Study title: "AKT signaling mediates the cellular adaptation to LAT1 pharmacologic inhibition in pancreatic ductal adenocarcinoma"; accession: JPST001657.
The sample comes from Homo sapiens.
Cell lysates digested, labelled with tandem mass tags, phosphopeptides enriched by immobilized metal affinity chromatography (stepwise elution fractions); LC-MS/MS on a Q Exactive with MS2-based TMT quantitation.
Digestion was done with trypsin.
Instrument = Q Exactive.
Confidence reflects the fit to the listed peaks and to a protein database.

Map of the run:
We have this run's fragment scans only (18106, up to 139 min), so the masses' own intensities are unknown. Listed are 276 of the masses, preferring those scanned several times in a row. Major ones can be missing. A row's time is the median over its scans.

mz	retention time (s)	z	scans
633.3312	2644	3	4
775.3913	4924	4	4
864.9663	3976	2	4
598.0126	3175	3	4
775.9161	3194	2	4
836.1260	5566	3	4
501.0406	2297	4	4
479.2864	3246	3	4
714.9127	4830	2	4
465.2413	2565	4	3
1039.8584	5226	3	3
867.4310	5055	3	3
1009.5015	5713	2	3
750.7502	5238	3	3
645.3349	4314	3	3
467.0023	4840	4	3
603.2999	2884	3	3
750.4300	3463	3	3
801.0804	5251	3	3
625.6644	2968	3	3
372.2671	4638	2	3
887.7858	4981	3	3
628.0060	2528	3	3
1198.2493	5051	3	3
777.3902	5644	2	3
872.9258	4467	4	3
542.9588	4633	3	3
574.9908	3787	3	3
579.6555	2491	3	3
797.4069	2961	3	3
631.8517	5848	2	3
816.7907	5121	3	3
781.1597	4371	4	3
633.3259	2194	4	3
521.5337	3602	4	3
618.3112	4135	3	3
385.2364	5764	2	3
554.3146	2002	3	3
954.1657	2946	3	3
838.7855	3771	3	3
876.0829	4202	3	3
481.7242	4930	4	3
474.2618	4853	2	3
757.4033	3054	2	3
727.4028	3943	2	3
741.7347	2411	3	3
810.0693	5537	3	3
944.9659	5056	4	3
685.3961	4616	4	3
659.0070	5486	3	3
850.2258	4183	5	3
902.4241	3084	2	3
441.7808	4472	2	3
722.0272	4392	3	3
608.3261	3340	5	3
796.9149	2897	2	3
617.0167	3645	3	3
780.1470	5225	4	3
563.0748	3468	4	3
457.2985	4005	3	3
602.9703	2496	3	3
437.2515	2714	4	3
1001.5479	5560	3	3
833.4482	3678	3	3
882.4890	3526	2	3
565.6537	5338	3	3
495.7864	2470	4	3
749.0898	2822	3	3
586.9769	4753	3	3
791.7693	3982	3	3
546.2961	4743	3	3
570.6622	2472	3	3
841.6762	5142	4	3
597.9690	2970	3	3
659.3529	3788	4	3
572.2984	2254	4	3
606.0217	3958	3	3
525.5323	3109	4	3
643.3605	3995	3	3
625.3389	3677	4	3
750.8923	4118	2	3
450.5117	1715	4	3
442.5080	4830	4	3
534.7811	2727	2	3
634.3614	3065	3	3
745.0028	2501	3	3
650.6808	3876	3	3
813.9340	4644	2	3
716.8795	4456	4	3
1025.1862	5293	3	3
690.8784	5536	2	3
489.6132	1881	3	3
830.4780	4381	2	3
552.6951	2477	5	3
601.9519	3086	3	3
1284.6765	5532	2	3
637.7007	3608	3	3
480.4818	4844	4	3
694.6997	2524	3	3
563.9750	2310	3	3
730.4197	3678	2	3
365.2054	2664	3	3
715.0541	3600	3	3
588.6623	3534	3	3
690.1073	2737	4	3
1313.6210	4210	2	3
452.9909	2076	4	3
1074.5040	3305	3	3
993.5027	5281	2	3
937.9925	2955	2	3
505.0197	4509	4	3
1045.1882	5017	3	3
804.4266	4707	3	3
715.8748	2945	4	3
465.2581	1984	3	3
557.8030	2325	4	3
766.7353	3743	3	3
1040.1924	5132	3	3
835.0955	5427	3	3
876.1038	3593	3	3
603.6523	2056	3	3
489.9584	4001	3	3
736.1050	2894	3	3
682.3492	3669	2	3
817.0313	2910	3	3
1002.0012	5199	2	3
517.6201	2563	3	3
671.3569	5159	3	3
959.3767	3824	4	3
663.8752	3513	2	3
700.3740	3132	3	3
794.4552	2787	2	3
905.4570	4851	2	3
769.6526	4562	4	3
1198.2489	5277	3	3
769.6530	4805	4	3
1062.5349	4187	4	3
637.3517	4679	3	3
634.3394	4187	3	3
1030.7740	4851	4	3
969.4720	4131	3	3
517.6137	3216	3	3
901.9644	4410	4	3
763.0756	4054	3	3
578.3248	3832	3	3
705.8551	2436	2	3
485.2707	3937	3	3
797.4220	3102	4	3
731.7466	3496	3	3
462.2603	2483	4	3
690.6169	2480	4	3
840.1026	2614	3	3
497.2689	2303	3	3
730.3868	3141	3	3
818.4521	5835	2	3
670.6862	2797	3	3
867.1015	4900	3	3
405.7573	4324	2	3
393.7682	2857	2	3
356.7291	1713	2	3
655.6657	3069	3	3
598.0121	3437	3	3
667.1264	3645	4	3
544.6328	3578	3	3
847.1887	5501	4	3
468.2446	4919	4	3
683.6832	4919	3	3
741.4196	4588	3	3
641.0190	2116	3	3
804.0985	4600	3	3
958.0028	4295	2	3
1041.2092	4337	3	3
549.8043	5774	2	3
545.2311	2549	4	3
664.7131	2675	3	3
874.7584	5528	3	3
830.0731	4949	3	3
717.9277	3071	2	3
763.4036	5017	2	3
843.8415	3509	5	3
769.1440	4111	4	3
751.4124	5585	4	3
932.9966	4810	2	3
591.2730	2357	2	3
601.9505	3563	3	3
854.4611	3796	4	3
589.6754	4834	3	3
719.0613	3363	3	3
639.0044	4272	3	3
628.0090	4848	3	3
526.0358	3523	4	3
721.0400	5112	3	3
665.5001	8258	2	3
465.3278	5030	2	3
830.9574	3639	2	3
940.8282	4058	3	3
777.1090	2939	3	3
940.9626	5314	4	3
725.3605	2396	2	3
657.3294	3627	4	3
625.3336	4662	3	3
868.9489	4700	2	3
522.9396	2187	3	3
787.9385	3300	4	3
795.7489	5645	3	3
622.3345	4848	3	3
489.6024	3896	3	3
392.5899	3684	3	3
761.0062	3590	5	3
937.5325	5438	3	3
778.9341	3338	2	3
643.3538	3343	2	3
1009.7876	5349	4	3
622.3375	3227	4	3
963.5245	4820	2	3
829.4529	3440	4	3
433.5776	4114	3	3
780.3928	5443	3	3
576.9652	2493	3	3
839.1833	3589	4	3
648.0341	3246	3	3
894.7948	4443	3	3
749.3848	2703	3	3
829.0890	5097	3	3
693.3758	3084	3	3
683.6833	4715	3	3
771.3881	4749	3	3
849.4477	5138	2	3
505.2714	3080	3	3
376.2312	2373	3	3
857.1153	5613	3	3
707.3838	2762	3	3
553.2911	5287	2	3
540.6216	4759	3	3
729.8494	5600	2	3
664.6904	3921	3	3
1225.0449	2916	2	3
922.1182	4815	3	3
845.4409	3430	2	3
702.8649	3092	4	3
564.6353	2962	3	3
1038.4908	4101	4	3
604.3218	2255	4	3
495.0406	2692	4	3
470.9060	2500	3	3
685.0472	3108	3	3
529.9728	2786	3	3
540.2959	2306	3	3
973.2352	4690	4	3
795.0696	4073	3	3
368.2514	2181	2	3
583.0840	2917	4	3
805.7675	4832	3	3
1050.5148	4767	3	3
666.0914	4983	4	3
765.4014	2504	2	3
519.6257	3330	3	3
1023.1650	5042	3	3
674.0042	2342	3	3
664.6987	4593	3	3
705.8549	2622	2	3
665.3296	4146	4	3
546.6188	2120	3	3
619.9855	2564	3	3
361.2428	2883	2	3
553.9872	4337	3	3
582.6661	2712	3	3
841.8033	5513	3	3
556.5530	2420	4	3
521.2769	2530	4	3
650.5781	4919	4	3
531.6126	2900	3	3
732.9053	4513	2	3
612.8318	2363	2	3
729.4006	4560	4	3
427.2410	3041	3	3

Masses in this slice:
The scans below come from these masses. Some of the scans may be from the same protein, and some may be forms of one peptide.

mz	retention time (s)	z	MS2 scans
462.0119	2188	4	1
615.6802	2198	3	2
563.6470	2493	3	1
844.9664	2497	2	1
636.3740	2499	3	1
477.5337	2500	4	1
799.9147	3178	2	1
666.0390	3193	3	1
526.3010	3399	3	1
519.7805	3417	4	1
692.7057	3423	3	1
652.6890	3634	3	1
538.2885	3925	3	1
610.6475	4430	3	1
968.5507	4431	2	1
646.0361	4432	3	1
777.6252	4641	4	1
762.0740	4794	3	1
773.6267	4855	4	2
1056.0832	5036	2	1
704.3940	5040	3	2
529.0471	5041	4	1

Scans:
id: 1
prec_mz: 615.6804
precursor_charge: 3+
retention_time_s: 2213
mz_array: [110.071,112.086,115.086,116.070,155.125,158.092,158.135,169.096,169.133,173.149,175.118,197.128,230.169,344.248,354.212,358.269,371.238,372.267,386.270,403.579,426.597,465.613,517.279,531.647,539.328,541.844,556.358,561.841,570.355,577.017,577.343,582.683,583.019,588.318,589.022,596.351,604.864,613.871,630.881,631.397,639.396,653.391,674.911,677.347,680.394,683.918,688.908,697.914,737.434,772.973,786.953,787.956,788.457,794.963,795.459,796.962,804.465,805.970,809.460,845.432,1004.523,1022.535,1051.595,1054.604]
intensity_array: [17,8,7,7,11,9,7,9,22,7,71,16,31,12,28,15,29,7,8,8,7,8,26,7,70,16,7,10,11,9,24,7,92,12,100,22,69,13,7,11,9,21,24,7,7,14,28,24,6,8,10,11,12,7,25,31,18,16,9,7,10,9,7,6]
Peptide candidates:
#1 (+229.16)-RK(+229.16)PNAGGS(+79.97)PAPVR (99%)
From: MAP7 domain-containing protein 1 (MAP7D1, Q3KQU3)
What each peak is: imm. R-NH3 (112.086), y(1)-NH3 (158.092), int. PA (169.096), int. PV-CO (169.133), y(1) (175.118), int. PV (197.128), intact tag (230.169), y(3)-NH3 (354.212), y(3) (371.238), b(2)(2+) (372.267), b(1) (386.270), y(5) (539.328), b(6)(2+) (541.844), b(7)-NH3(2+) (561.841), b(7)(2+) (570.355), p-H3PO4(3+) (583.019), b(8)-H3PO4(2+) (604.864), b(9)-H3PO4(2+) (653.391), b(10)-H3PO4(2+) (688.908), b(11)-H3PO4(2+) (737.434), y(11)-H3PO4 (1004.523)

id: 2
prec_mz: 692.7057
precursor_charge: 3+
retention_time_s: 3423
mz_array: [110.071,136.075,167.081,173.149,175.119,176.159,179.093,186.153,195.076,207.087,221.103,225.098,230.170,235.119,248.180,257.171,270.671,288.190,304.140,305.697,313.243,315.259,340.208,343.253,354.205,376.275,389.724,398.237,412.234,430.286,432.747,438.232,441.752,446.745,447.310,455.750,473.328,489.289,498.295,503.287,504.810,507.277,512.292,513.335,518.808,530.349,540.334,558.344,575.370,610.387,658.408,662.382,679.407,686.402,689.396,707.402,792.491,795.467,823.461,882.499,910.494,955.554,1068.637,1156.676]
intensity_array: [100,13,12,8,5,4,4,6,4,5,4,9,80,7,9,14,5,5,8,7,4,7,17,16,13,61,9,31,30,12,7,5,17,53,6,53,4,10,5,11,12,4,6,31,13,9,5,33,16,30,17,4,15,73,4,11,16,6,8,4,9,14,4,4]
Peptide candidates:
#1 (+229.16)-ISQQHSIYIS(+79.97)PHK(+229.16) (99%)
From: Retinoblastoma-like protein 1 (RBL1, P28749)
What each peak is: imm. H (110.071), imm. Y (136.075), int. HS-H2O (207.087), int. HS (225.098), intact tag (230.170), int. PH (235.119), y(2)(2+) (257.171), y(3)(2+) (305.697), a(1) (315.259), y(4)-H3PO4(2+) (340.208), b(1) (343.253), y(1) (376.275), b(5)(2+) (412.234), b(2) (430.286), b(6)-H2O(2+) (446.745), b(6)(2+) (455.750), b(7)-H2O(2+) (503.287), b(7)(2+) (512.292), y(2) (513.335), a(3) (530.349), b(3)-H2O (540.334), b(3) (558.344), y(3) (610.387), a(4) (658.408), y(4)-H3PO4 (679.407), b(4) (686.402), y(5)-H3PO4 (792.491), a(5) (795.467), b(5) (823.461), a(6) (882.499), b(6) (910.494), y(6)-H3PO4 (955.554), y(7)-H3PO4 (1068.637)

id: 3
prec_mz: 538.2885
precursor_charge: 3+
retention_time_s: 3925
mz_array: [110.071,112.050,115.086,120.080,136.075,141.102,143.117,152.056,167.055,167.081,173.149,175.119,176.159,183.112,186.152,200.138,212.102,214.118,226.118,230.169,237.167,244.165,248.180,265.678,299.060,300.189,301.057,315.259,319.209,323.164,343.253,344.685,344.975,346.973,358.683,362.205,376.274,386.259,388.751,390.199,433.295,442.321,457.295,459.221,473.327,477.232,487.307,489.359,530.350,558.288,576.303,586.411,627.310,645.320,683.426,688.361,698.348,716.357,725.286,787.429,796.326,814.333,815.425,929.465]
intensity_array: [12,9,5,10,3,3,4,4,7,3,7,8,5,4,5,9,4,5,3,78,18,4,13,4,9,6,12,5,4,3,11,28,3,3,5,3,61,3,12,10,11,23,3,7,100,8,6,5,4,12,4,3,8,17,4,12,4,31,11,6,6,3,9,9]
Peptide candidates:
#1 (+229.16)-C(+57.02)SVS(+79.97)AVNLPK(+229.16) (75%)
#2 (+229.16)-C(+57.02)S(+79.97)VSAVNLPK(+229.16) (25%)
Positional isomers that this scan does not fully resolve.
From: MAP7 domain-containing protein 1 (MAP7D1, Q3KQU3)
What each peak is, taking the likeliest candidate: int. VN (214.118), intact tag (230.169), y(2)(2+) (237.167), a(1) (362.205), y(1) (376.274), b(1) (390.199), b(2)-H2O (459.221), y(2) (473.327), b(2) (477.232), b(3)-H2O (558.288), b(3) (576.303), y(3) (586.411), b(4)-H3PO4 (645.320), y(4)-NH3 (683.426), b(5)-H3PO4 (716.357), b(4)-H2O (725.286), b(5)-H2O (796.326), b(5) (814.333), b(6)-H3PO4 (815.425), b(7)-H3PO4 (929.465)

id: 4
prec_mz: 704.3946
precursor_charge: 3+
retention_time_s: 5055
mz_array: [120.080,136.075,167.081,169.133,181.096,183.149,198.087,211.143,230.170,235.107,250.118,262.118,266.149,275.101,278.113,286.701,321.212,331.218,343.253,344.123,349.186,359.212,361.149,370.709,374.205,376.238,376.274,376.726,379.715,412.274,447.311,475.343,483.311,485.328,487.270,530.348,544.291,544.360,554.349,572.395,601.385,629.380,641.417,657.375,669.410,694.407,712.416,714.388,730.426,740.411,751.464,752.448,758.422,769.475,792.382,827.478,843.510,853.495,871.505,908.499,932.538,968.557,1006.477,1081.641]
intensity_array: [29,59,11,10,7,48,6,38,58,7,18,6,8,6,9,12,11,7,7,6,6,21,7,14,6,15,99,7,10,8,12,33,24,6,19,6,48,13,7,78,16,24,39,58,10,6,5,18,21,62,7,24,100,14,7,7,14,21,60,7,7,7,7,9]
Peptide candidates:
#1 (+229.16)-EQGLTLPLYQS(+79.97)PVK(+229.16) (90%)
From: Breast cancer type 2 susceptibility protein (BRCA2, P51587)
What each peak is: imm. Y (136.075), int. LP-CO (183.149), int. LP (211.143), intact tag (230.170), y(3)(2+) (286.701), y(4)-H3PO4(2+) (321.212), a(1) (331.218), b(1) (359.212), int. PLY (374.205), y(1) (376.274), y(2) (475.343), b(2) (487.270), b(3) (544.291), y(3) (572.395), a(4) (629.380), y(4)-H3PO4 (641.417), b(4) (657.375), a(5) (730.426), b(5)-H2O (740.411), b(5) (758.422), y(5)-H3PO4 (769.475), a(6) (843.510), b(6)-H2O (853.495), b(6) (871.505), y(6)-H3PO4 (932.538), b(7) (968.557), b(8) (1081.641)

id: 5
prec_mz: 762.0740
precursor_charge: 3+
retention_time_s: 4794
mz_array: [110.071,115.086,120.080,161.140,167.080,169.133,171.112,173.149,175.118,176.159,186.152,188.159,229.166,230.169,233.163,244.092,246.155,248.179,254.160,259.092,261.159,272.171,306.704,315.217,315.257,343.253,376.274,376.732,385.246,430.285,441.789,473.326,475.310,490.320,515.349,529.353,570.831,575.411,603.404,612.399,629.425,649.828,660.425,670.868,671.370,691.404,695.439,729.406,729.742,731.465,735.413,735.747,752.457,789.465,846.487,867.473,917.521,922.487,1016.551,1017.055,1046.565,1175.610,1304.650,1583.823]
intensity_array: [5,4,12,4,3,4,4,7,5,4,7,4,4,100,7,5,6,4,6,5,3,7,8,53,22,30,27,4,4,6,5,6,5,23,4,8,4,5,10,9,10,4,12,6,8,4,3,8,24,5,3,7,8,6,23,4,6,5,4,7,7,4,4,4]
Peptide candidates:
#1 (+229.16)-IFLGADAEEEIGT(+79.97)PRK(+229.16) (99%)
From: Retinoblastoma-like protein 1 (RBL1, P28749)
What each peak is: imm. F (120.080), int. LG (171.112), intact tag (230.169), int. FL-CO (233.163), int. GAD (244.092), int. PR (254.160), int. EE (259.092), int. FL (261.159), y(3)-NH3(2+) (306.704), y(3)(2+) (315.217), a(1) (315.257), b(1) (343.253), y(1) (376.274), y(5)-H3PO4(2+) (385.246), y(6)-H3PO4(2+) (441.789), b(2) (490.320), y(2)-NH3 (515.349), y(8)-H3PO4(2+) (570.831), a(3) (575.411), b(3) (603.404), y(3)-NH3 (612.399), y(3) (629.425), b(4) (660.425), y(10)-H3PO4(2+) (670.868), y(10)-H3PO4(2+) isotope (671.370), p-H3PO4(3+) (729.406), b(5) (731.465), b(6) (846.487), b(7) (917.521), y(15)-H3PO4(2+) (922.487), b(8) (1046.565), b(9) (1175.610), b(10) (1304.650), y(13)-H3PO4 (1583.823)

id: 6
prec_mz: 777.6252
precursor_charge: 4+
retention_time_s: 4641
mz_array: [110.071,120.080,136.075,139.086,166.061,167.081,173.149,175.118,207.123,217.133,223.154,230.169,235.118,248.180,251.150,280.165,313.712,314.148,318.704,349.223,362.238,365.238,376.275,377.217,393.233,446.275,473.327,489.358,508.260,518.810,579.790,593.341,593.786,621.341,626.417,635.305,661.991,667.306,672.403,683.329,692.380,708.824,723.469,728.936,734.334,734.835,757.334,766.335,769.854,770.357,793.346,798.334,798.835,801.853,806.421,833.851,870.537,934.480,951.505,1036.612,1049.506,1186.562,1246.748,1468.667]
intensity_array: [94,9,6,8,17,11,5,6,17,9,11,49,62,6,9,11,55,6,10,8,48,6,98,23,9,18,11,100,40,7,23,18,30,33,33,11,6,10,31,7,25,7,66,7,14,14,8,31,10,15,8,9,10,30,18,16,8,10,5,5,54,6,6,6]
Peptide candidates:
#1 (+229.16)-YDLANQDHM(+15.99)M(+15.99)DAPPLS(+79.97)PFPHIK(+229.16) (99%)
From: Retinoblastoma-like protein 1 (RBL1, P28749)
What each peak is: imm. H (110.071), imm. F (120.080), imm. Y (136.075), int. PH-CO (207.123), int. HI-CO (223.154), intact tag (230.169), int. PH (235.118), int. HI (251.150), y(3)(2+) (313.712), y(4)(2+) (362.238), a(1) (365.238), y(1) (376.275), b(1) (393.233), y(2) (489.358), b(2) (508.260), y(7)-H3PO4(2+) (518.810), b(8)(2+) (593.786), b(3) (621.341), y(3) (626.417), b(9)(2+) (667.306), y(10)-H3PO4(2+) (672.403), b(4) (692.380), y(4) (723.469), b(11)(2+) (798.334), b(11)(2+) isotope (798.835), b(5) (806.421), b(12)(2+) (833.851), y(5) (870.537), b(6) (934.480), y(7)-H3PO4 (1036.612), b(7) (1049.506), b(8) (1186.562), y(9)-H3PO4 (1246.748)

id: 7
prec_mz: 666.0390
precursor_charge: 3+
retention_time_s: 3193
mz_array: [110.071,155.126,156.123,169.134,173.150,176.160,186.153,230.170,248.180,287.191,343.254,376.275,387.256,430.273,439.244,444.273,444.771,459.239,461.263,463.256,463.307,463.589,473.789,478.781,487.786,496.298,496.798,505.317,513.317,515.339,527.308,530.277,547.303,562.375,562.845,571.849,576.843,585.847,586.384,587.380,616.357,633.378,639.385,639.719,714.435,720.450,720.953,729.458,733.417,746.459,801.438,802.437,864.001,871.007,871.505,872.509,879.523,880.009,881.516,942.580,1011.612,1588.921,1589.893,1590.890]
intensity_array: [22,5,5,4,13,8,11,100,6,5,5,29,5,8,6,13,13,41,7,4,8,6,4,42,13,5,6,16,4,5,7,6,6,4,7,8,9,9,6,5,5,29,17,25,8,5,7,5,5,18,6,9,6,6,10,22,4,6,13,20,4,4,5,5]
Peptide candidates:
#1 (+229.16)-GGDAK(+229.16)S(+79.97)PVLQEK(+229.16) (99%)
From: Zinc finger protein 316 (ZNF316, A6NFI3)
What each peak is: intact tag (230.170), b(1) (287.191), y(1) (376.275), b(5)(2+) (444.273), b(5)(2+) isotope (444.771), b(3) (459.239), b(6)-H3PO4(2+) (478.781), y(2) (505.317), b(7)-H3PO4(2+) (527.308), b(4) (530.277), b(8)-H3PO4(2+) (576.843), y(3) (633.378), y(9)-H3PO4(2+) (720.450), y(9)-H3PO4(2+) isotope (720.953), y(4) (746.459), y(6) (942.580), y(7)-H3PO4 (1011.612)

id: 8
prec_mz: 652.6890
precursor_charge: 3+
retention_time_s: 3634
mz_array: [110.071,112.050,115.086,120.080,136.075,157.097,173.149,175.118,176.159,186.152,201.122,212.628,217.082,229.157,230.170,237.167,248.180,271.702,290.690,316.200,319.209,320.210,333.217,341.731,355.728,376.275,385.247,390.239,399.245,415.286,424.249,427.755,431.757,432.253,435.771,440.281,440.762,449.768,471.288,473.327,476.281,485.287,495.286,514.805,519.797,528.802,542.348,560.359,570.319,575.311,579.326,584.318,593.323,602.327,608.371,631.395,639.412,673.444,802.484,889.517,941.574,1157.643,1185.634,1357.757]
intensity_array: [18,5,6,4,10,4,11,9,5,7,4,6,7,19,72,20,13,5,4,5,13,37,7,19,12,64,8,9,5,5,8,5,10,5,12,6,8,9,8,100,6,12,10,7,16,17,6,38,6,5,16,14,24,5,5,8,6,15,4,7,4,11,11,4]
Peptide candidates:
#1 (+229.16)-ARLS(+79.97)ASTASELSPK(+229.16) (99%)
From: MAP7 domain-containing protein 1 (MAP7D1, Q3KQU3)
What each peak is: int. LS (201.122), int. SE (217.082), b(2)(2+) (229.157), intact tag (230.170), y(2)(2+) (237.167), b(4)-H3PO4(2+) (320.210), b(5)-H3PO4(2+) (355.728), y(1) (376.275), b(6)-H3PO4(2+) (399.245), b(2)-NH3 (440.281), b(7)-H3PO4(2+) (449.768), y(2) (473.327), b(8)-H3PO4(2+) (485.287), b(9)-H3PO4(2+) (528.802), y(3)-H2O (542.348), y(3) (560.359), b(10)-H3PO4(2+) (593.323), b(4)-H3PO4 (639.412), y(4) (673.444), y(5) (802.484), y(6) (889.517), b(10)-H3PO4 (1185.634)

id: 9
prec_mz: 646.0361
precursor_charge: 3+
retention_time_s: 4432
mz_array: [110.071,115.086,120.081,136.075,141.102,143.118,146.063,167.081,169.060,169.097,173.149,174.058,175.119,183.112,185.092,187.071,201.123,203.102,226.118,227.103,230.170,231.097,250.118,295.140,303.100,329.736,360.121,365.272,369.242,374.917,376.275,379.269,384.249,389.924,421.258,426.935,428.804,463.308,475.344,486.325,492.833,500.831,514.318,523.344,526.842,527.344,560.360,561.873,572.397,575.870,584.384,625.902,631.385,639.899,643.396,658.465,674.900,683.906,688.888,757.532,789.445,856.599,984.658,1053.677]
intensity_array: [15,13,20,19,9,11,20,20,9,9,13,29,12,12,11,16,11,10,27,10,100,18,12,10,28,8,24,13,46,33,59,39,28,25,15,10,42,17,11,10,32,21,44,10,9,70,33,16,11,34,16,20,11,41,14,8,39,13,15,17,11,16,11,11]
Peptide candidates:
#1 (+229.16)-K(+229.16)AVVQS(+79.97)PQVTEVL (98%)
From: MAP7 domain-containing protein 1 (MAP7D1, Q3KQU3)
What each peak is: intact tag (230.170), b(2)(2+) (329.736), b(3)(2+) (379.269), b(4)(2+) (428.804), b(5)(2+) (492.833), b(6)-H3PO4(2+) (527.344), b(7)-H3PO4(2+) (575.870), b(8)-H3PO4(2+) (639.899), b(2) (658.465), b(8)(2+) (688.888), b(3) (757.532), b(4) (856.599), b(5) (984.658), b(6)-H3PO4 (1053.677)

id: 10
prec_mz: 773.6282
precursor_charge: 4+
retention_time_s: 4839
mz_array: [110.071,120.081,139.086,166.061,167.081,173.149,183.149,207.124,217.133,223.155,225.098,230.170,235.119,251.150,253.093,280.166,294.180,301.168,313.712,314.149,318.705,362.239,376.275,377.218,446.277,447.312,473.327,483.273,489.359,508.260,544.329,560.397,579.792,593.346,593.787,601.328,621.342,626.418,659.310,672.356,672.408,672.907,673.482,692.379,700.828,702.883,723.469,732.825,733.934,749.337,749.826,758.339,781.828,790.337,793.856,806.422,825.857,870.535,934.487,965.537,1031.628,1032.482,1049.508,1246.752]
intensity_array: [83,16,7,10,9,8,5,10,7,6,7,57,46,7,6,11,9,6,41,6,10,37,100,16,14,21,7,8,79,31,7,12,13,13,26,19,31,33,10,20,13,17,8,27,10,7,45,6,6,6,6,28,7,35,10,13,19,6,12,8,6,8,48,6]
Compared with scan 6, the neutral mass is about 15.99 Da lighter. The peaks in common include scan 6's b(8)(2+), y(1), y(2), y(3), y(3)(2+), y(4), y(4)(2+) and y(5). Moved by the same mass, divided by the ion's charge: scan 6's b(9)(2+) to 659.310, b(11)(2+) to 790.337, b(12)(2+) to 825.857.
Peptide candidates:
#1 (+229.16)-YDLANQDHMM(+15.99)DAPPLS(+79.97)PFPHIK(+229.16) (85%)
#2 (+229.16)-YDLANQDHM(+15.99)MDAPPLS(+79.97)PFPHIK(+229.16) (10%)
Positional isomers that this scan does not fully resolve.
From: Retinoblastoma-like protein 1 (RBL1, P28749)
What each peak is, taking the likeliest candidate: imm. H (110.071), imm. F (120.081), int. PH-CO (207.124), int. HI-CO (223.155), int. DH-CO (225.098), intact tag (230.170), int. PH (235.119), int. HI (251.150), int. DH (253.093), y(3)(2+) (313.712), y(4)(2+) (362.239), y(1) (376.275), y(2) (489.359), b(2) (508.260), a(3) (593.346), b(8)(2+) (593.787), b(3) (621.342), y(3) (626.418), b(9)(2+) (659.310), y(10)-H3PO4(2+) (672.408), y(10)-H3PO4(2+) isotope (672.907), b(4) (692.379), y(4) (723.469), b(10)(2+) (732.825), b(11)-NH3(2+) (781.828), b(11)(2+) (790.337), b(5) (806.422), b(12)(2+) (825.857), y(5) (870.535), b(6) (934.487), b(7)-NH3 (1032.482), b(7) (1049.508), y(9)-H3PO4 (1246.752)

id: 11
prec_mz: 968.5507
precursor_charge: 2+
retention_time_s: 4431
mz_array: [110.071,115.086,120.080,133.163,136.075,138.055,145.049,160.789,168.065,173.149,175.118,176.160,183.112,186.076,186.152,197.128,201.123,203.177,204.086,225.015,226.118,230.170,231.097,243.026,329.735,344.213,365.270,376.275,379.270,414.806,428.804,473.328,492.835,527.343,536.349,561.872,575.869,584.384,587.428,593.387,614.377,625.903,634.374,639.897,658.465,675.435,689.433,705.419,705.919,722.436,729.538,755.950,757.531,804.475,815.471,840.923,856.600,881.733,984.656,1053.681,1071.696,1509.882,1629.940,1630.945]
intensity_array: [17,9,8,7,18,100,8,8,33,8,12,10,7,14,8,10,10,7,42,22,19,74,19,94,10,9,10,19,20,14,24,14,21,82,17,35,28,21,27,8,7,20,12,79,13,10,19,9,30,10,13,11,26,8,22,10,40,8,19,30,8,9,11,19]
Same neutral mass as scan 9, at another charge and at about the same time. Recurring here: that scan's b(2), b(3), b(4) and b(5).
Peptide candidates:
#1 (+229.16)-K(+229.16)AVVQS(+79.97)PQVTEVL (99%)
From: MAP7 domain-containing protein 1 (MAP7D1, Q3KQU3)
What each peak is: intact tag (230.170), b(6)-H3PO4(2+) (527.343), b(7)-H3PO4(2+) (575.869), b(1) (587.428), b(8)-H3PO4(2+) (639.897), b(2) (658.465), b(9)-H3PO4(2+) (689.433), a(3) (729.538), b(3) (757.531), b(11)-H3PO4(2+) (804.475), b(4) (856.600), b(5) (984.656), b(6)-H3PO4 (1053.681)

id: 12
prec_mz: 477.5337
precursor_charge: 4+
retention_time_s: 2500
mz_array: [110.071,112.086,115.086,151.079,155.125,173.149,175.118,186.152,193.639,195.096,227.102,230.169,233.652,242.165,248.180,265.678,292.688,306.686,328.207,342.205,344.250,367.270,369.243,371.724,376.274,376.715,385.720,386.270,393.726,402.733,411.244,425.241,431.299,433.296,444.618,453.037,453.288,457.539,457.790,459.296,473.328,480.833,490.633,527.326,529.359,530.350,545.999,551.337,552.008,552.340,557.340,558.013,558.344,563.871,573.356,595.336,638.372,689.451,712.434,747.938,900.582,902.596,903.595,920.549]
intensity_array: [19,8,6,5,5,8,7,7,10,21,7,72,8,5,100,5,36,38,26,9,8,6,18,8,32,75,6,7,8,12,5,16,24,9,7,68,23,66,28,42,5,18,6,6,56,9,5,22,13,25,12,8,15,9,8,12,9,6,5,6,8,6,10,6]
Peptide candidates:
#1 (+229.16)-RPEAS(+79.97)PVQK(+229.16)K(+229.16) (99%)
From: MAP7 domain-containing protein 1 (MAP7D1, Q3KQU3)
What each peak is: imm. R-NH3 (112.086), b(1)(2+) (193.639), intact tag (230.169), b(2)-NH3(2+) (233.652), b(2)(2+) (242.165), b(3)(2+) (306.686), b(4)(2+) (342.205), y(2)(2+) (367.270), y(1) (376.274), b(5)-H3PO4(2+) (376.715), b(1) (386.270), b(6)-H3PO4(2+) (425.241), y(3)(2+) (431.299), p-H3PO4(4+) (453.037), p-H3PO4(4+) isotope (453.288), y(4)(2+) (480.833), y(5)(2+) (529.359), y(6)-H3PO4(2+) (563.871), b(3)-NH3 (595.336), y(9)-H3PO4(2+) (712.434)

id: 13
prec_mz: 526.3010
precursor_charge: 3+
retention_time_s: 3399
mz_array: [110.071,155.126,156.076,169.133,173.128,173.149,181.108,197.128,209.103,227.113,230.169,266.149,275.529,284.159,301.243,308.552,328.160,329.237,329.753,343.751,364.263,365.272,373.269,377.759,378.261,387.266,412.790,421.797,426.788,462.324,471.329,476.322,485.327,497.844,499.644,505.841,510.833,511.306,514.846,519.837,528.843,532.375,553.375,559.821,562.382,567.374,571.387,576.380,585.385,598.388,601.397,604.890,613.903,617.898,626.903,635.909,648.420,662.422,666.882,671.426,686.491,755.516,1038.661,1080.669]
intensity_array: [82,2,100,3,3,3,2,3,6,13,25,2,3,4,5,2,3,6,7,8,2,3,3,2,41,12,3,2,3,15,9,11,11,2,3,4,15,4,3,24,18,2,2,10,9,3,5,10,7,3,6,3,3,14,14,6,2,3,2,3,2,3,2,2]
Peptide candidates:
#1 (+229.16)-VK(+229.16)S(+79.97)PVSLTAH (95%)
#2 (+229.16)-VK(+229.16)SPVS(+79.97)LTAH (5%)
Positional isomers that this scan does not fully resolve.
From: Retinoblastoma-like protein 1 (RBL1, P28749)
What each peak is, taking the likeliest candidate: imm. H (110.071), y(1) (156.076), int. PV-CO (169.133), int. PV (197.128), y(2)-H2O (209.103), y(2) (227.113), intact tag (230.169), int. PVS-H2O (266.149), int. PVS (284.159), a(1) (301.243), y(3) (328.160), b(1) (329.237), b(2)(2+) (343.751), b(3)-H3PO4(2+) (378.261), b(4)-H3PO4(2+) (426.788), b(5)-H3PO4(2+) (476.322), b(6)-H3PO4(2+) (519.837), b(6)-H2O(2+) (559.821), b(7)-H3PO4(2+) (576.380), b(8)-H3PO4(2+) (626.903), b(9)-H3PO4(2+) (662.422), b(8)-H2O(2+) (666.882), b(2) (686.491), b(3)-H3PO4 (755.516), b(6)-H3PO4 (1038.661)

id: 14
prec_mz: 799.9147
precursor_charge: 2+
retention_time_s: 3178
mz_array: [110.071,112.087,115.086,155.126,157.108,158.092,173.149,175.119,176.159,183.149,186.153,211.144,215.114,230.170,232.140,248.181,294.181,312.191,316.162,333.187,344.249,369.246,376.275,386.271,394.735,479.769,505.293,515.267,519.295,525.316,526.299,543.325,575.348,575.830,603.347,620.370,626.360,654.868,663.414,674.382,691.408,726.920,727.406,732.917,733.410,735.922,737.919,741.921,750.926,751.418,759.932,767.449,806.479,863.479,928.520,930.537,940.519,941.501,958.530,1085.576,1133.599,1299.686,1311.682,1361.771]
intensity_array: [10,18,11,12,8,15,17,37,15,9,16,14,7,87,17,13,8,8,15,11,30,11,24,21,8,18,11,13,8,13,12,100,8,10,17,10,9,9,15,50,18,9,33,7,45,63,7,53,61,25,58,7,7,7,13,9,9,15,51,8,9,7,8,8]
Peptide candidates:
#1 (+229.16)-RSFAPST(+79.97)PLTGR (98%)
From: Retinoblastoma-like protein 1 (RBL1, P28749)
What each peak is: imm. R-NH3 (112.087), y(1)-H2O (157.108), y(1)-NH3 (158.092), y(1) (175.119), y(2)-NH3 (215.114), intact tag (230.170), y(2) (232.140), int. PLT-H2O (294.181), int. PLT (312.191), y(3)-NH3 (316.162), y(3) (333.187), b(1) (386.271), b(7)-H3PO4(2+) (479.769), y(5)-H2O (525.316), y(5)-NH3 (526.299), y(5) (543.325), b(3)-NH3 (603.347), b(3) (620.370), y(6)-H3PO4 (626.360), a(4) (663.414), b(4)-NH3 (674.382), b(4) (691.408), p-H3PO4(2+) (750.926), b(7)-H3PO4 (958.530)

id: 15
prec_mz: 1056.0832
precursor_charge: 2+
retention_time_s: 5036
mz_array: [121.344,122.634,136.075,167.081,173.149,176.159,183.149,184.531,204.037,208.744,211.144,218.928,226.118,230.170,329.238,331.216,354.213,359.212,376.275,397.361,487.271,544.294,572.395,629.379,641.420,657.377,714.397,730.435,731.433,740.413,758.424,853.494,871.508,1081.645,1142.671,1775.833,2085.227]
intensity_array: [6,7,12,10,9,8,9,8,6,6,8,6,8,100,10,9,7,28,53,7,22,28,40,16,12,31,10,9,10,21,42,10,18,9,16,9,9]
Same neutral mass as scan 4, in a different charge state and at about the same time. Shared peaks include scan 4's b(2), b(3), b(4), b(5), b(6), b(8), y(1) and y(3).
Peptide candidates:
#1 (+229.16)-EQGLTLPLYQS(+79.97)PVK(+229.16) (99%)
From: Breast cancer type 2 susceptibility protein (BRCA2, P51587)
What each peak is: imm. Y (136.075), int. LP-CO (183.149), int. LP (211.144), intact tag (230.170), a(1) (331.216), b(1) (359.212), y(1) (376.275), b(2) (487.271), b(3) (544.294), y(3) (572.395), a(4) (629.379), y(4)-H3PO4 (641.420), b(4) (657.377), b(5)-H2O (740.413), b(5) (758.424), b(6)-H2O (853.494), b(6) (871.508), b(8) (1081.645), y(8)-H3PO4 (1142.671)

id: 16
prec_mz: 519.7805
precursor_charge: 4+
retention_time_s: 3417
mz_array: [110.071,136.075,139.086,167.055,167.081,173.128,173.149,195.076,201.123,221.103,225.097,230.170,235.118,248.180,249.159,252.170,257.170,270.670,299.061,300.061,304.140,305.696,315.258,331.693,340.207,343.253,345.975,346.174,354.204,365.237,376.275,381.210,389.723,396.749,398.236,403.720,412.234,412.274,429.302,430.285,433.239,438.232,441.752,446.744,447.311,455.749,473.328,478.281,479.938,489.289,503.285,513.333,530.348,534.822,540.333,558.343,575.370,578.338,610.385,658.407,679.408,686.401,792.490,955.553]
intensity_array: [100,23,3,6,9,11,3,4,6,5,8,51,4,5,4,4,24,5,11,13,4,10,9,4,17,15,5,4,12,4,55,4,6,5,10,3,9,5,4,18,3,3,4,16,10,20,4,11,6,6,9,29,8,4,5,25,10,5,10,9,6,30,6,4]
Same neutral mass as scan 2, in a different charge state and at about the same time. Shared peaks include scan 2's b(4), b(5)(2+), b(6)(2+), y(1), y(2), y(2)(2+), y(3) and y(3)(2+).
Peptide candidates:
#1 (+229.16)-ISQQHSIYIS(+79.97)PHK(+229.16) (99%)
From: Retinoblastoma-like protein 1 (RBL1, P28749)
What each peak is: imm. H (110.071), imm. Y (136.075), int. SI-CO (173.128), int. SI (201.123), int. HS (225.097), intact tag (230.170), int. PH (235.118), y(2)(2+) (257.170), y(3)(2+) (305.696), a(1) (315.258), y(4)-H3PO4(2+) (340.207), b(1) (343.253), y(1) (376.275), y(5)-H3PO4(2+) (396.749), b(5)-NH3(2+) (403.720), b(5)(2+) (412.234), b(2)-H2O (412.274), b(2) (430.285), b(6)-H2O(2+) (446.744), b(6)(2+) (455.749), y(6)-H3PO4(2+) (478.281), b(7)-H2O(2+) (503.285), y(2) (513.333), a(3) (530.348), y(7)-H3PO4(2+) (534.822), b(3)-H2O (540.333), b(3) (558.343), y(8)-H3PO4(2+) (578.338), y(3) (610.385), a(4) (658.407), y(4)-H3PO4 (679.408), b(4) (686.401), y(5)-H3PO4 (792.490), y(6)-H3PO4 (955.553)

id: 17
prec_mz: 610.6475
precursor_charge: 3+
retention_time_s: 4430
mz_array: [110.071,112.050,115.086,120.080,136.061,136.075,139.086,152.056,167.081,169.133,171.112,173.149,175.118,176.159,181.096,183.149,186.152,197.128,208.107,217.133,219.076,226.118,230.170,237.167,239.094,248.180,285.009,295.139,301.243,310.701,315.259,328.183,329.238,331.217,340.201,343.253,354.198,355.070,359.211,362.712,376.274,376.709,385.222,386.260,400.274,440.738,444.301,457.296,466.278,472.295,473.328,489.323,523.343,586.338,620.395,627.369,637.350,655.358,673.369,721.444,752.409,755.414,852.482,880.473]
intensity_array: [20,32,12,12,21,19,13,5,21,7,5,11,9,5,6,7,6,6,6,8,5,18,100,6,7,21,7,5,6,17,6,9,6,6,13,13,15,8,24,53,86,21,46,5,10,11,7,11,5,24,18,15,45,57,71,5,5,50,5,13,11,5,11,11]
Peptide candidates:
#1 (+229.16)-ELNS(+79.97)PQMTPFK(+229.16) (99%)
From: Breast cancer type 2 susceptibility protein (BRCA2, P51587)
What each peak is: imm. F (120.080), intact tag (230.170), y(3)(2+) (310.701), a(1) (331.217), b(1) (359.211), y(1) (376.274), a(2) (444.301), b(2) (472.295), y(2) (523.343), b(3) (586.338), y(3) (620.395), b(4)-H3PO4 (655.358), y(4) (721.444), b(5)-H3PO4 (752.409), y(5) (852.482), b(6)-H3PO4 (880.473)

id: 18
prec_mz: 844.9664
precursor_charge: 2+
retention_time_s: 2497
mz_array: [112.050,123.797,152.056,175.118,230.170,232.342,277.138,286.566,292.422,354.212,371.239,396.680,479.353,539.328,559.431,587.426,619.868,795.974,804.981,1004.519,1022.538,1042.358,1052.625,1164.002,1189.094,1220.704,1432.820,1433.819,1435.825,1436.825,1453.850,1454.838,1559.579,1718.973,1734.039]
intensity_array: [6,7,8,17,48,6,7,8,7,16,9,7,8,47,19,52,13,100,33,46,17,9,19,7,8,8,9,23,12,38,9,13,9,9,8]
Compared with scan 1, the neutral mass is about 156.10 Da lighter. The peaks in common include that scan's y(1), y(3) and y(5).
Peptide candidates:
#1 (+229.16)-K(+229.16)PNAGGS(+79.97)PAPVR (90%)
From: MAP7 domain-containing protein 1 (MAP7D1, Q3KQU3)
What each peak is: y(1) (175.118), intact tag (230.170), y(3)-NH3 (354.212), y(3) (371.239), y(5) (539.328), a(1) (559.431), b(1) (587.426), p-H3PO4(2+) (795.974), y(11)-H3PO4 (1004.519), b(7)-H3PO4 (1052.625), b(9)-H3PO4 (1220.704)

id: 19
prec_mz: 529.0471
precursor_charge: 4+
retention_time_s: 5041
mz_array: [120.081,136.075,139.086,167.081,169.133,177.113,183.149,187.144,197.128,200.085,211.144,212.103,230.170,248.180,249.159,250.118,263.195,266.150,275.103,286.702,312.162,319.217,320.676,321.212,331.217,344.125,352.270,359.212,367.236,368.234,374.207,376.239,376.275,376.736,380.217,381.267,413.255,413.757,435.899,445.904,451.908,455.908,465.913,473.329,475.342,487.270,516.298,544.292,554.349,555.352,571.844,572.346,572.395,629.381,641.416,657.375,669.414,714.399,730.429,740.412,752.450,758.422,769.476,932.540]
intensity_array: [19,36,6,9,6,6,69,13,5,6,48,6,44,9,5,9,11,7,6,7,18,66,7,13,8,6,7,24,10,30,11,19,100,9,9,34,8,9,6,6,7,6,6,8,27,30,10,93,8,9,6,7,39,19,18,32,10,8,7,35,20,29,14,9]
Peptide candidates:
#1 (+229.16)-EQGLTLPLYQS(+79.97)PVK(+229.16) at M+2 (95%)
From: Breast cancer type 2 susceptibility protein (BRCA2, P51587)
What each peak is: imm. Y (136.075), int. PV-CO (169.133), int. LP-CO (183.149), int. PV (197.128), int. LP (211.144), intact tag (230.170), y(3)(2+) (286.702), y(4)-H3PO4(2+) (321.212), a(1) (331.217), b(1) (359.212), int. PLY (374.207), y(1) (376.275), y(2) (475.342), b(2) (487.270), a(3) (516.298), b(3) (544.292), y(8)-H3PO4(2+) (571.844), y(8)-H3PO4(2+) isotope (572.346), y(3) (572.395), a(4) (629.381), y(4)-H3PO4 (641.416), b(4) (657.375), a(5) (730.429), b(5)-H2O (740.412), b(5) (758.422), y(5)-H3PO4 (769.476), y(6)-H3PO4 (932.540)

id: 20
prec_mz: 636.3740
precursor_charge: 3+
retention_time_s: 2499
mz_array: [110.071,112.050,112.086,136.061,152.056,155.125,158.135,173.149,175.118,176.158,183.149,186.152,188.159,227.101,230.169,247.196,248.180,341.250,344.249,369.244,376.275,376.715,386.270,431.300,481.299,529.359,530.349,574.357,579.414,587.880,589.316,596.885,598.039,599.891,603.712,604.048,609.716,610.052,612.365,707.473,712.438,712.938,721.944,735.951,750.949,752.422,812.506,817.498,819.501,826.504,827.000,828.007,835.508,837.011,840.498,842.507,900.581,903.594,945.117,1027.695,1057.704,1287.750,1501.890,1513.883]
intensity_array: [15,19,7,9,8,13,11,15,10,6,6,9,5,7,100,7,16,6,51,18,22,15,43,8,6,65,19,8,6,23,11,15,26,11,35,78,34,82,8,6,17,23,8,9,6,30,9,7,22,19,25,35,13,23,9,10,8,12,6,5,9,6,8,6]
The same neutral mass as scan 12, in a different charge state and at about the same time. The peaks in common include scan 12's b(1), y(1), y(3)(2+) and y(5)(2+).
Peptide candidates:
#1 (+229.16)-RPEAS(+79.97)PVQK(+229.16)K(+229.16) (99%)
From: MAP7 domain-containing protein 1 (MAP7D1, Q3KQU3)
What each peak is: imm. R-NH3 (112.086), intact tag (230.169), y(1) (376.275), b(5)-H3PO4(2+) (376.715), b(1) (386.270), y(3)(2+) (431.300), y(5)(2+) (529.359), p-H3PO4(3+) (603.712), b(3) (612.365), y(9)-H3PO4(2+) (712.438), y(9)-H3PO4(2+) isotope (712.938), b(5)-H3PO4 (752.422), y(5) (1057.704)

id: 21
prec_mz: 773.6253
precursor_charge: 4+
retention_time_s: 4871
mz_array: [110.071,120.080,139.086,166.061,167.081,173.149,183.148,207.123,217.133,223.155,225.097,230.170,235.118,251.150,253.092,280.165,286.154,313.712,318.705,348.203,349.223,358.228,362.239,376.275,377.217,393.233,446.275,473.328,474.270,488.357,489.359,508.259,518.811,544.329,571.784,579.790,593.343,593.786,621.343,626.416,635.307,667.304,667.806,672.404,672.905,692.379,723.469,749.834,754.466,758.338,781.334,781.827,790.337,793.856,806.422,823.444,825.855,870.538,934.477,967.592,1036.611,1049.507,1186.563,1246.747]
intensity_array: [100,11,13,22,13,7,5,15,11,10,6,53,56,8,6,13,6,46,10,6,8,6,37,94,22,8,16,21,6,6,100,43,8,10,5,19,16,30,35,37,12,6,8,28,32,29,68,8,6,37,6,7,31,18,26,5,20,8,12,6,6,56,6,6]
The same precursor as scan 10. A modification may sit on another residue here, which would move the fragments between the two sites. Shared peaks include scan 10's b(12)(2+), y(1), y(2), y(3), y(3)(2+), y(4), y(4)(2+) and y(5).
Peptide candidates:
#1 (+229.16)-YDLANQDHM(+15.99)MDAPPLS(+79.97)PFPHIK(+229.16) (85%)
#2 (+229.16)-YDLANQDHMM(+15.99)DAPPLS(+79.97)PFPHIK(+229.16) (15%)
Positional isomers that this scan does not fully resolve.
From: Retinoblastoma-like protein 1 (RBL1, P28749)
What each peak is, taking the likeliest candidate: imm. H (110.071), imm. F (120.080), int. PH-CO (207.123), int. HI-CO (223.155), int. DH-CO (225.097), intact tag (230.170), int. PH (235.118), int. HI (251.150), int. DH (253.092), y(3)(2+) (313.712), int. PHI (348.203), y(4)(2+) (362.239), y(1) (376.275), b(1) (393.233), y(2) (489.359), b(2) (508.259), y(7)-H3PO4(2+) (518.811), a(3) (593.343), b(8)(2+) (593.786), b(3) (621.343), y(3) (626.416), b(9)(2+) (667.304), b(9)(2+) isotope (667.806), y(10)-H3PO4(2+) (672.404), y(10)-H3PO4(2+) isotope (672.905), b(4) (692.379), y(4) (723.469), b(11)-H2O(2+) (781.334), b(11)-NH3(2+) (781.827), b(11)(2+) (790.337), b(5) (806.422), b(12)(2+) (825.855), y(5) (870.538), b(6) (934.477), y(6) (967.592), y(7)-H3PO4 (1036.611), b(7) (1049.507), b(8) (1186.563), y(9)-H3PO4 (1246.747)

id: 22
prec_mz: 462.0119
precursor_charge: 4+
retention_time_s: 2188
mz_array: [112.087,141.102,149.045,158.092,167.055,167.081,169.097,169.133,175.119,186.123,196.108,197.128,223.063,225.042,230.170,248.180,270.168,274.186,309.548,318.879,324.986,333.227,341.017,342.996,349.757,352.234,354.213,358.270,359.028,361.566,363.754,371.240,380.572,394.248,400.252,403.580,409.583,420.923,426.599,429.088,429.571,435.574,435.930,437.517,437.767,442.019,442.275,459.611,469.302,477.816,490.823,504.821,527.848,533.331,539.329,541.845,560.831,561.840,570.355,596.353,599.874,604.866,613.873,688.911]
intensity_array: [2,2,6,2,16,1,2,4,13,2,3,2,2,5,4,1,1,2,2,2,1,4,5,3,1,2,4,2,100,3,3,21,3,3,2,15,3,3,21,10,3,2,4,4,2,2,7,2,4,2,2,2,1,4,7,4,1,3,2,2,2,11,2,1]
The same neutral mass as scan 1, in a different charge state and at about the same time. Recurring here: that scan's b(6)(2+), b(7)(2+), y(1), y(3) and y(5).
Peptide candidates:
#1 (+229.16)-RK(+229.16)PNAGGS(+79.97)PAPVR (99%)
From: MAP7 domain-containing protein 1 (MAP7D1, Q3KQU3)
What each peak is: imm. R-NH3 (112.087), y(1)-NH3 (158.092), y(1) (175.119), y(3)(2+) (186.123), intact tag (230.170), y(5)(2+) (270.168), y(2) (274.186), b(4)(3+) (318.879), y(3)-NH3 (354.213), b(6)(3+) (361.566), b(2)-NH3(2+) (363.754), y(3) (371.240), b(7)(3+) (380.572), p-H3PO4(4+) (437.517), p-H3PO4(4+) isotope (437.767), y(4) (442.275), b(4)-NH3(2+) (469.302), b(4)(2+) (477.816), b(5)-NH3(2+) (504.821), b(6)-NH3(2+) (533.331), y(5) (539.329), b(6)(2+) (541.845), b(7)-NH3(2+) (561.840), b(7)(2+) (570.355), b(8)-H3PO4(2+) (604.866), b(10)-H3PO4(2+) (688.911)

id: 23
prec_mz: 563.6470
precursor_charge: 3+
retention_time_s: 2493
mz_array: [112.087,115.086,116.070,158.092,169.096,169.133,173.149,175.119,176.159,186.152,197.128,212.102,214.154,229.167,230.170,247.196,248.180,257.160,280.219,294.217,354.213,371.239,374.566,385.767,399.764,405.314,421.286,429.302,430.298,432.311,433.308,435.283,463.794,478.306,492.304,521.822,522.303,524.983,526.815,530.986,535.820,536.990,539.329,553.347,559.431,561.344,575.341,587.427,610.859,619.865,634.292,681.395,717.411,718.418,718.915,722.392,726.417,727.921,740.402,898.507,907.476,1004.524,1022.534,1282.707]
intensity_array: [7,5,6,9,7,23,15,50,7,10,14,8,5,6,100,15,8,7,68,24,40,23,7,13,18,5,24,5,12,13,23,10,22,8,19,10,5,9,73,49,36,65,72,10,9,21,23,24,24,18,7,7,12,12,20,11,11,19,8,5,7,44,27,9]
Same neutral mass as scan 18, in a different charge state and at about the same time. Recurring here: scan 18's b(1), y(1), y(3) and y(5).
Peptide candidates:
#1 (+229.16)-K(+229.16)PNAGGS(+79.97)PAPVR (99%)
From: MAP7 domain-containing protein 1 (MAP7D1, Q3KQU3)
What each peak is: imm. R-NH3 (112.087), y(1)-NH3 (158.092), int. PA (169.096), int. PV-CO (169.133), y(1) (175.119), int. PV (197.128), int. PN (212.102), intact tag (230.170), y(2)-NH3 (257.160), b(1)(2+) (294.217), y(3)-NH3 (354.213), y(3) (371.239), b(3)(2+) (399.764), b(4)(2+) (435.283), b(5)(2+) (463.794), b(6)(2+) (492.304), y(5)-NH3 (522.303), b(7)-H3PO4(2+) (526.815), p-H3PO4(3+) (530.986), y(5) (539.329), a(1) (559.431), b(8)-H3PO4(2+) (575.341), b(1) (587.427), b(9)-H3PO4(2+) (610.859), y(8)-H3PO4 (722.392), y(10)-H3PO4 (907.476), y(11)-H3PO4 (1004.524)

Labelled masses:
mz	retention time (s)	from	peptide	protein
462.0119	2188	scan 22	(+229.16)-RK(+229.16)PNAGGS(+79.97)PAPVR	MAP7D1
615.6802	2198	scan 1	(+229.16)-RK(+229.16)PNAGGS(+79.97)PAPVR	MAP7D1
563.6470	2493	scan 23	(+229.16)-K(+229.16)PNAGGS(+79.97)PAPVR	MAP7D1
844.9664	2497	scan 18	(+229.16)-K(+229.16)PNAGGS(+79.97)PAPVR	MAP7D1
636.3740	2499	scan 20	(+229.16)-RPEAS(+79.97)PVQK(+229.16)K(+229.16)	MAP7D1
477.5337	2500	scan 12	(+229.16)-RPEAS(+79.97)PVQK(+229.16)K(+229.16)	MAP7D1
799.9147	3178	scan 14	(+229.16)-RSFAPST(+79.97)PLTGR	RBL1
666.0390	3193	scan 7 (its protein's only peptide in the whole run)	(+229.16)-GGDAK(+229.16)S(+79.97)PVLQEK(+229.16)	ZNF316 (rests on one peptide)
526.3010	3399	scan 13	(+229.16)-VK(+229.16)S(+79.97)PVSLTAH (site uncertain)	RBL1
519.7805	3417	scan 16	(+229.16)-ISQQHSIYIS(+79.97)PHK(+229.16)	RBL1
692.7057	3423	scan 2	(+229.16)-ISQQHSIYIS(+79.97)PHK(+229.16)	RBL1
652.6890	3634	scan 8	(+229.16)-ARLS(+79.97)ASTASELSPK(+229.16)	MAP7D1
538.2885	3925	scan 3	(+229.16)-C(+57.02)SVS(+79.97)AVNLPK(+229.16) (site uncertain)	MAP7D1
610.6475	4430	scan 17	(+229.16)-ELNS(+79.97)PQMTPFK(+229.16)	BRCA2
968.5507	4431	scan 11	(+229.16)-K(+229.16)AVVQS(+79.97)PQVTEVL	MAP7D1
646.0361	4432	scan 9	(+229.16)-K(+229.16)AVVQS(+79.97)PQVTEVL	MAP7D1
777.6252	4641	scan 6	(+229.16)-YDLANQDHM(+15.99)M(+15.99)DAPPLS(+79.97)PFPHIK(+229.16)	RBL1
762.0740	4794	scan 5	(+229.16)-IFLGADAEEEIGT(+79.97)PRK(+229.16)	RBL1
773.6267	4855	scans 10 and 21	(+229.16)-YDLANQDHMM(+15.99)DAPPLS(+79.97)PFPHIK(+229.16) (site uncertain)	RBL1
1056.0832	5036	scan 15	(+229.16)-EQGLTLPLYQS(+79.97)PVK(+229.16)	BRCA2
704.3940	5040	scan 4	(+229.16)-EQGLTLPLYQS(+79.97)PVK(+229.16)	BRCA2
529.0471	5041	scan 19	(+229.16)-EQGLTLPLYQS(+79.97)PVK(+229.16) at M+2	BRCA2

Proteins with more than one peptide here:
- Scans 1, 3, 8, 9, 11, 12, 18, 20, 22 and 23: 6 peptides of MAP7 domain-containing protein 1 (MAP7D1, Q3KQU3). These scans cover residues 251-260, 392-404, 406-415, 449-462 and 829-841 of its 841 residues.
- Scans 2, 5, 6, 10, 13, 14, 16 and 21: 5 peptides of Retinoblastoma-like protein 1 (RBL1, P28749). These scans cover residues 320-335, 363-374, 747-756, 949-970 and 979-991 of its 1068 residues.
- Scans 4, 15, 17 and 19: 2 peptides of Breast cancer type 2 susceptibility protein (BRCA2, P51587). These scans cover residues 83-96 and 3316-3326 of its 3418 residues.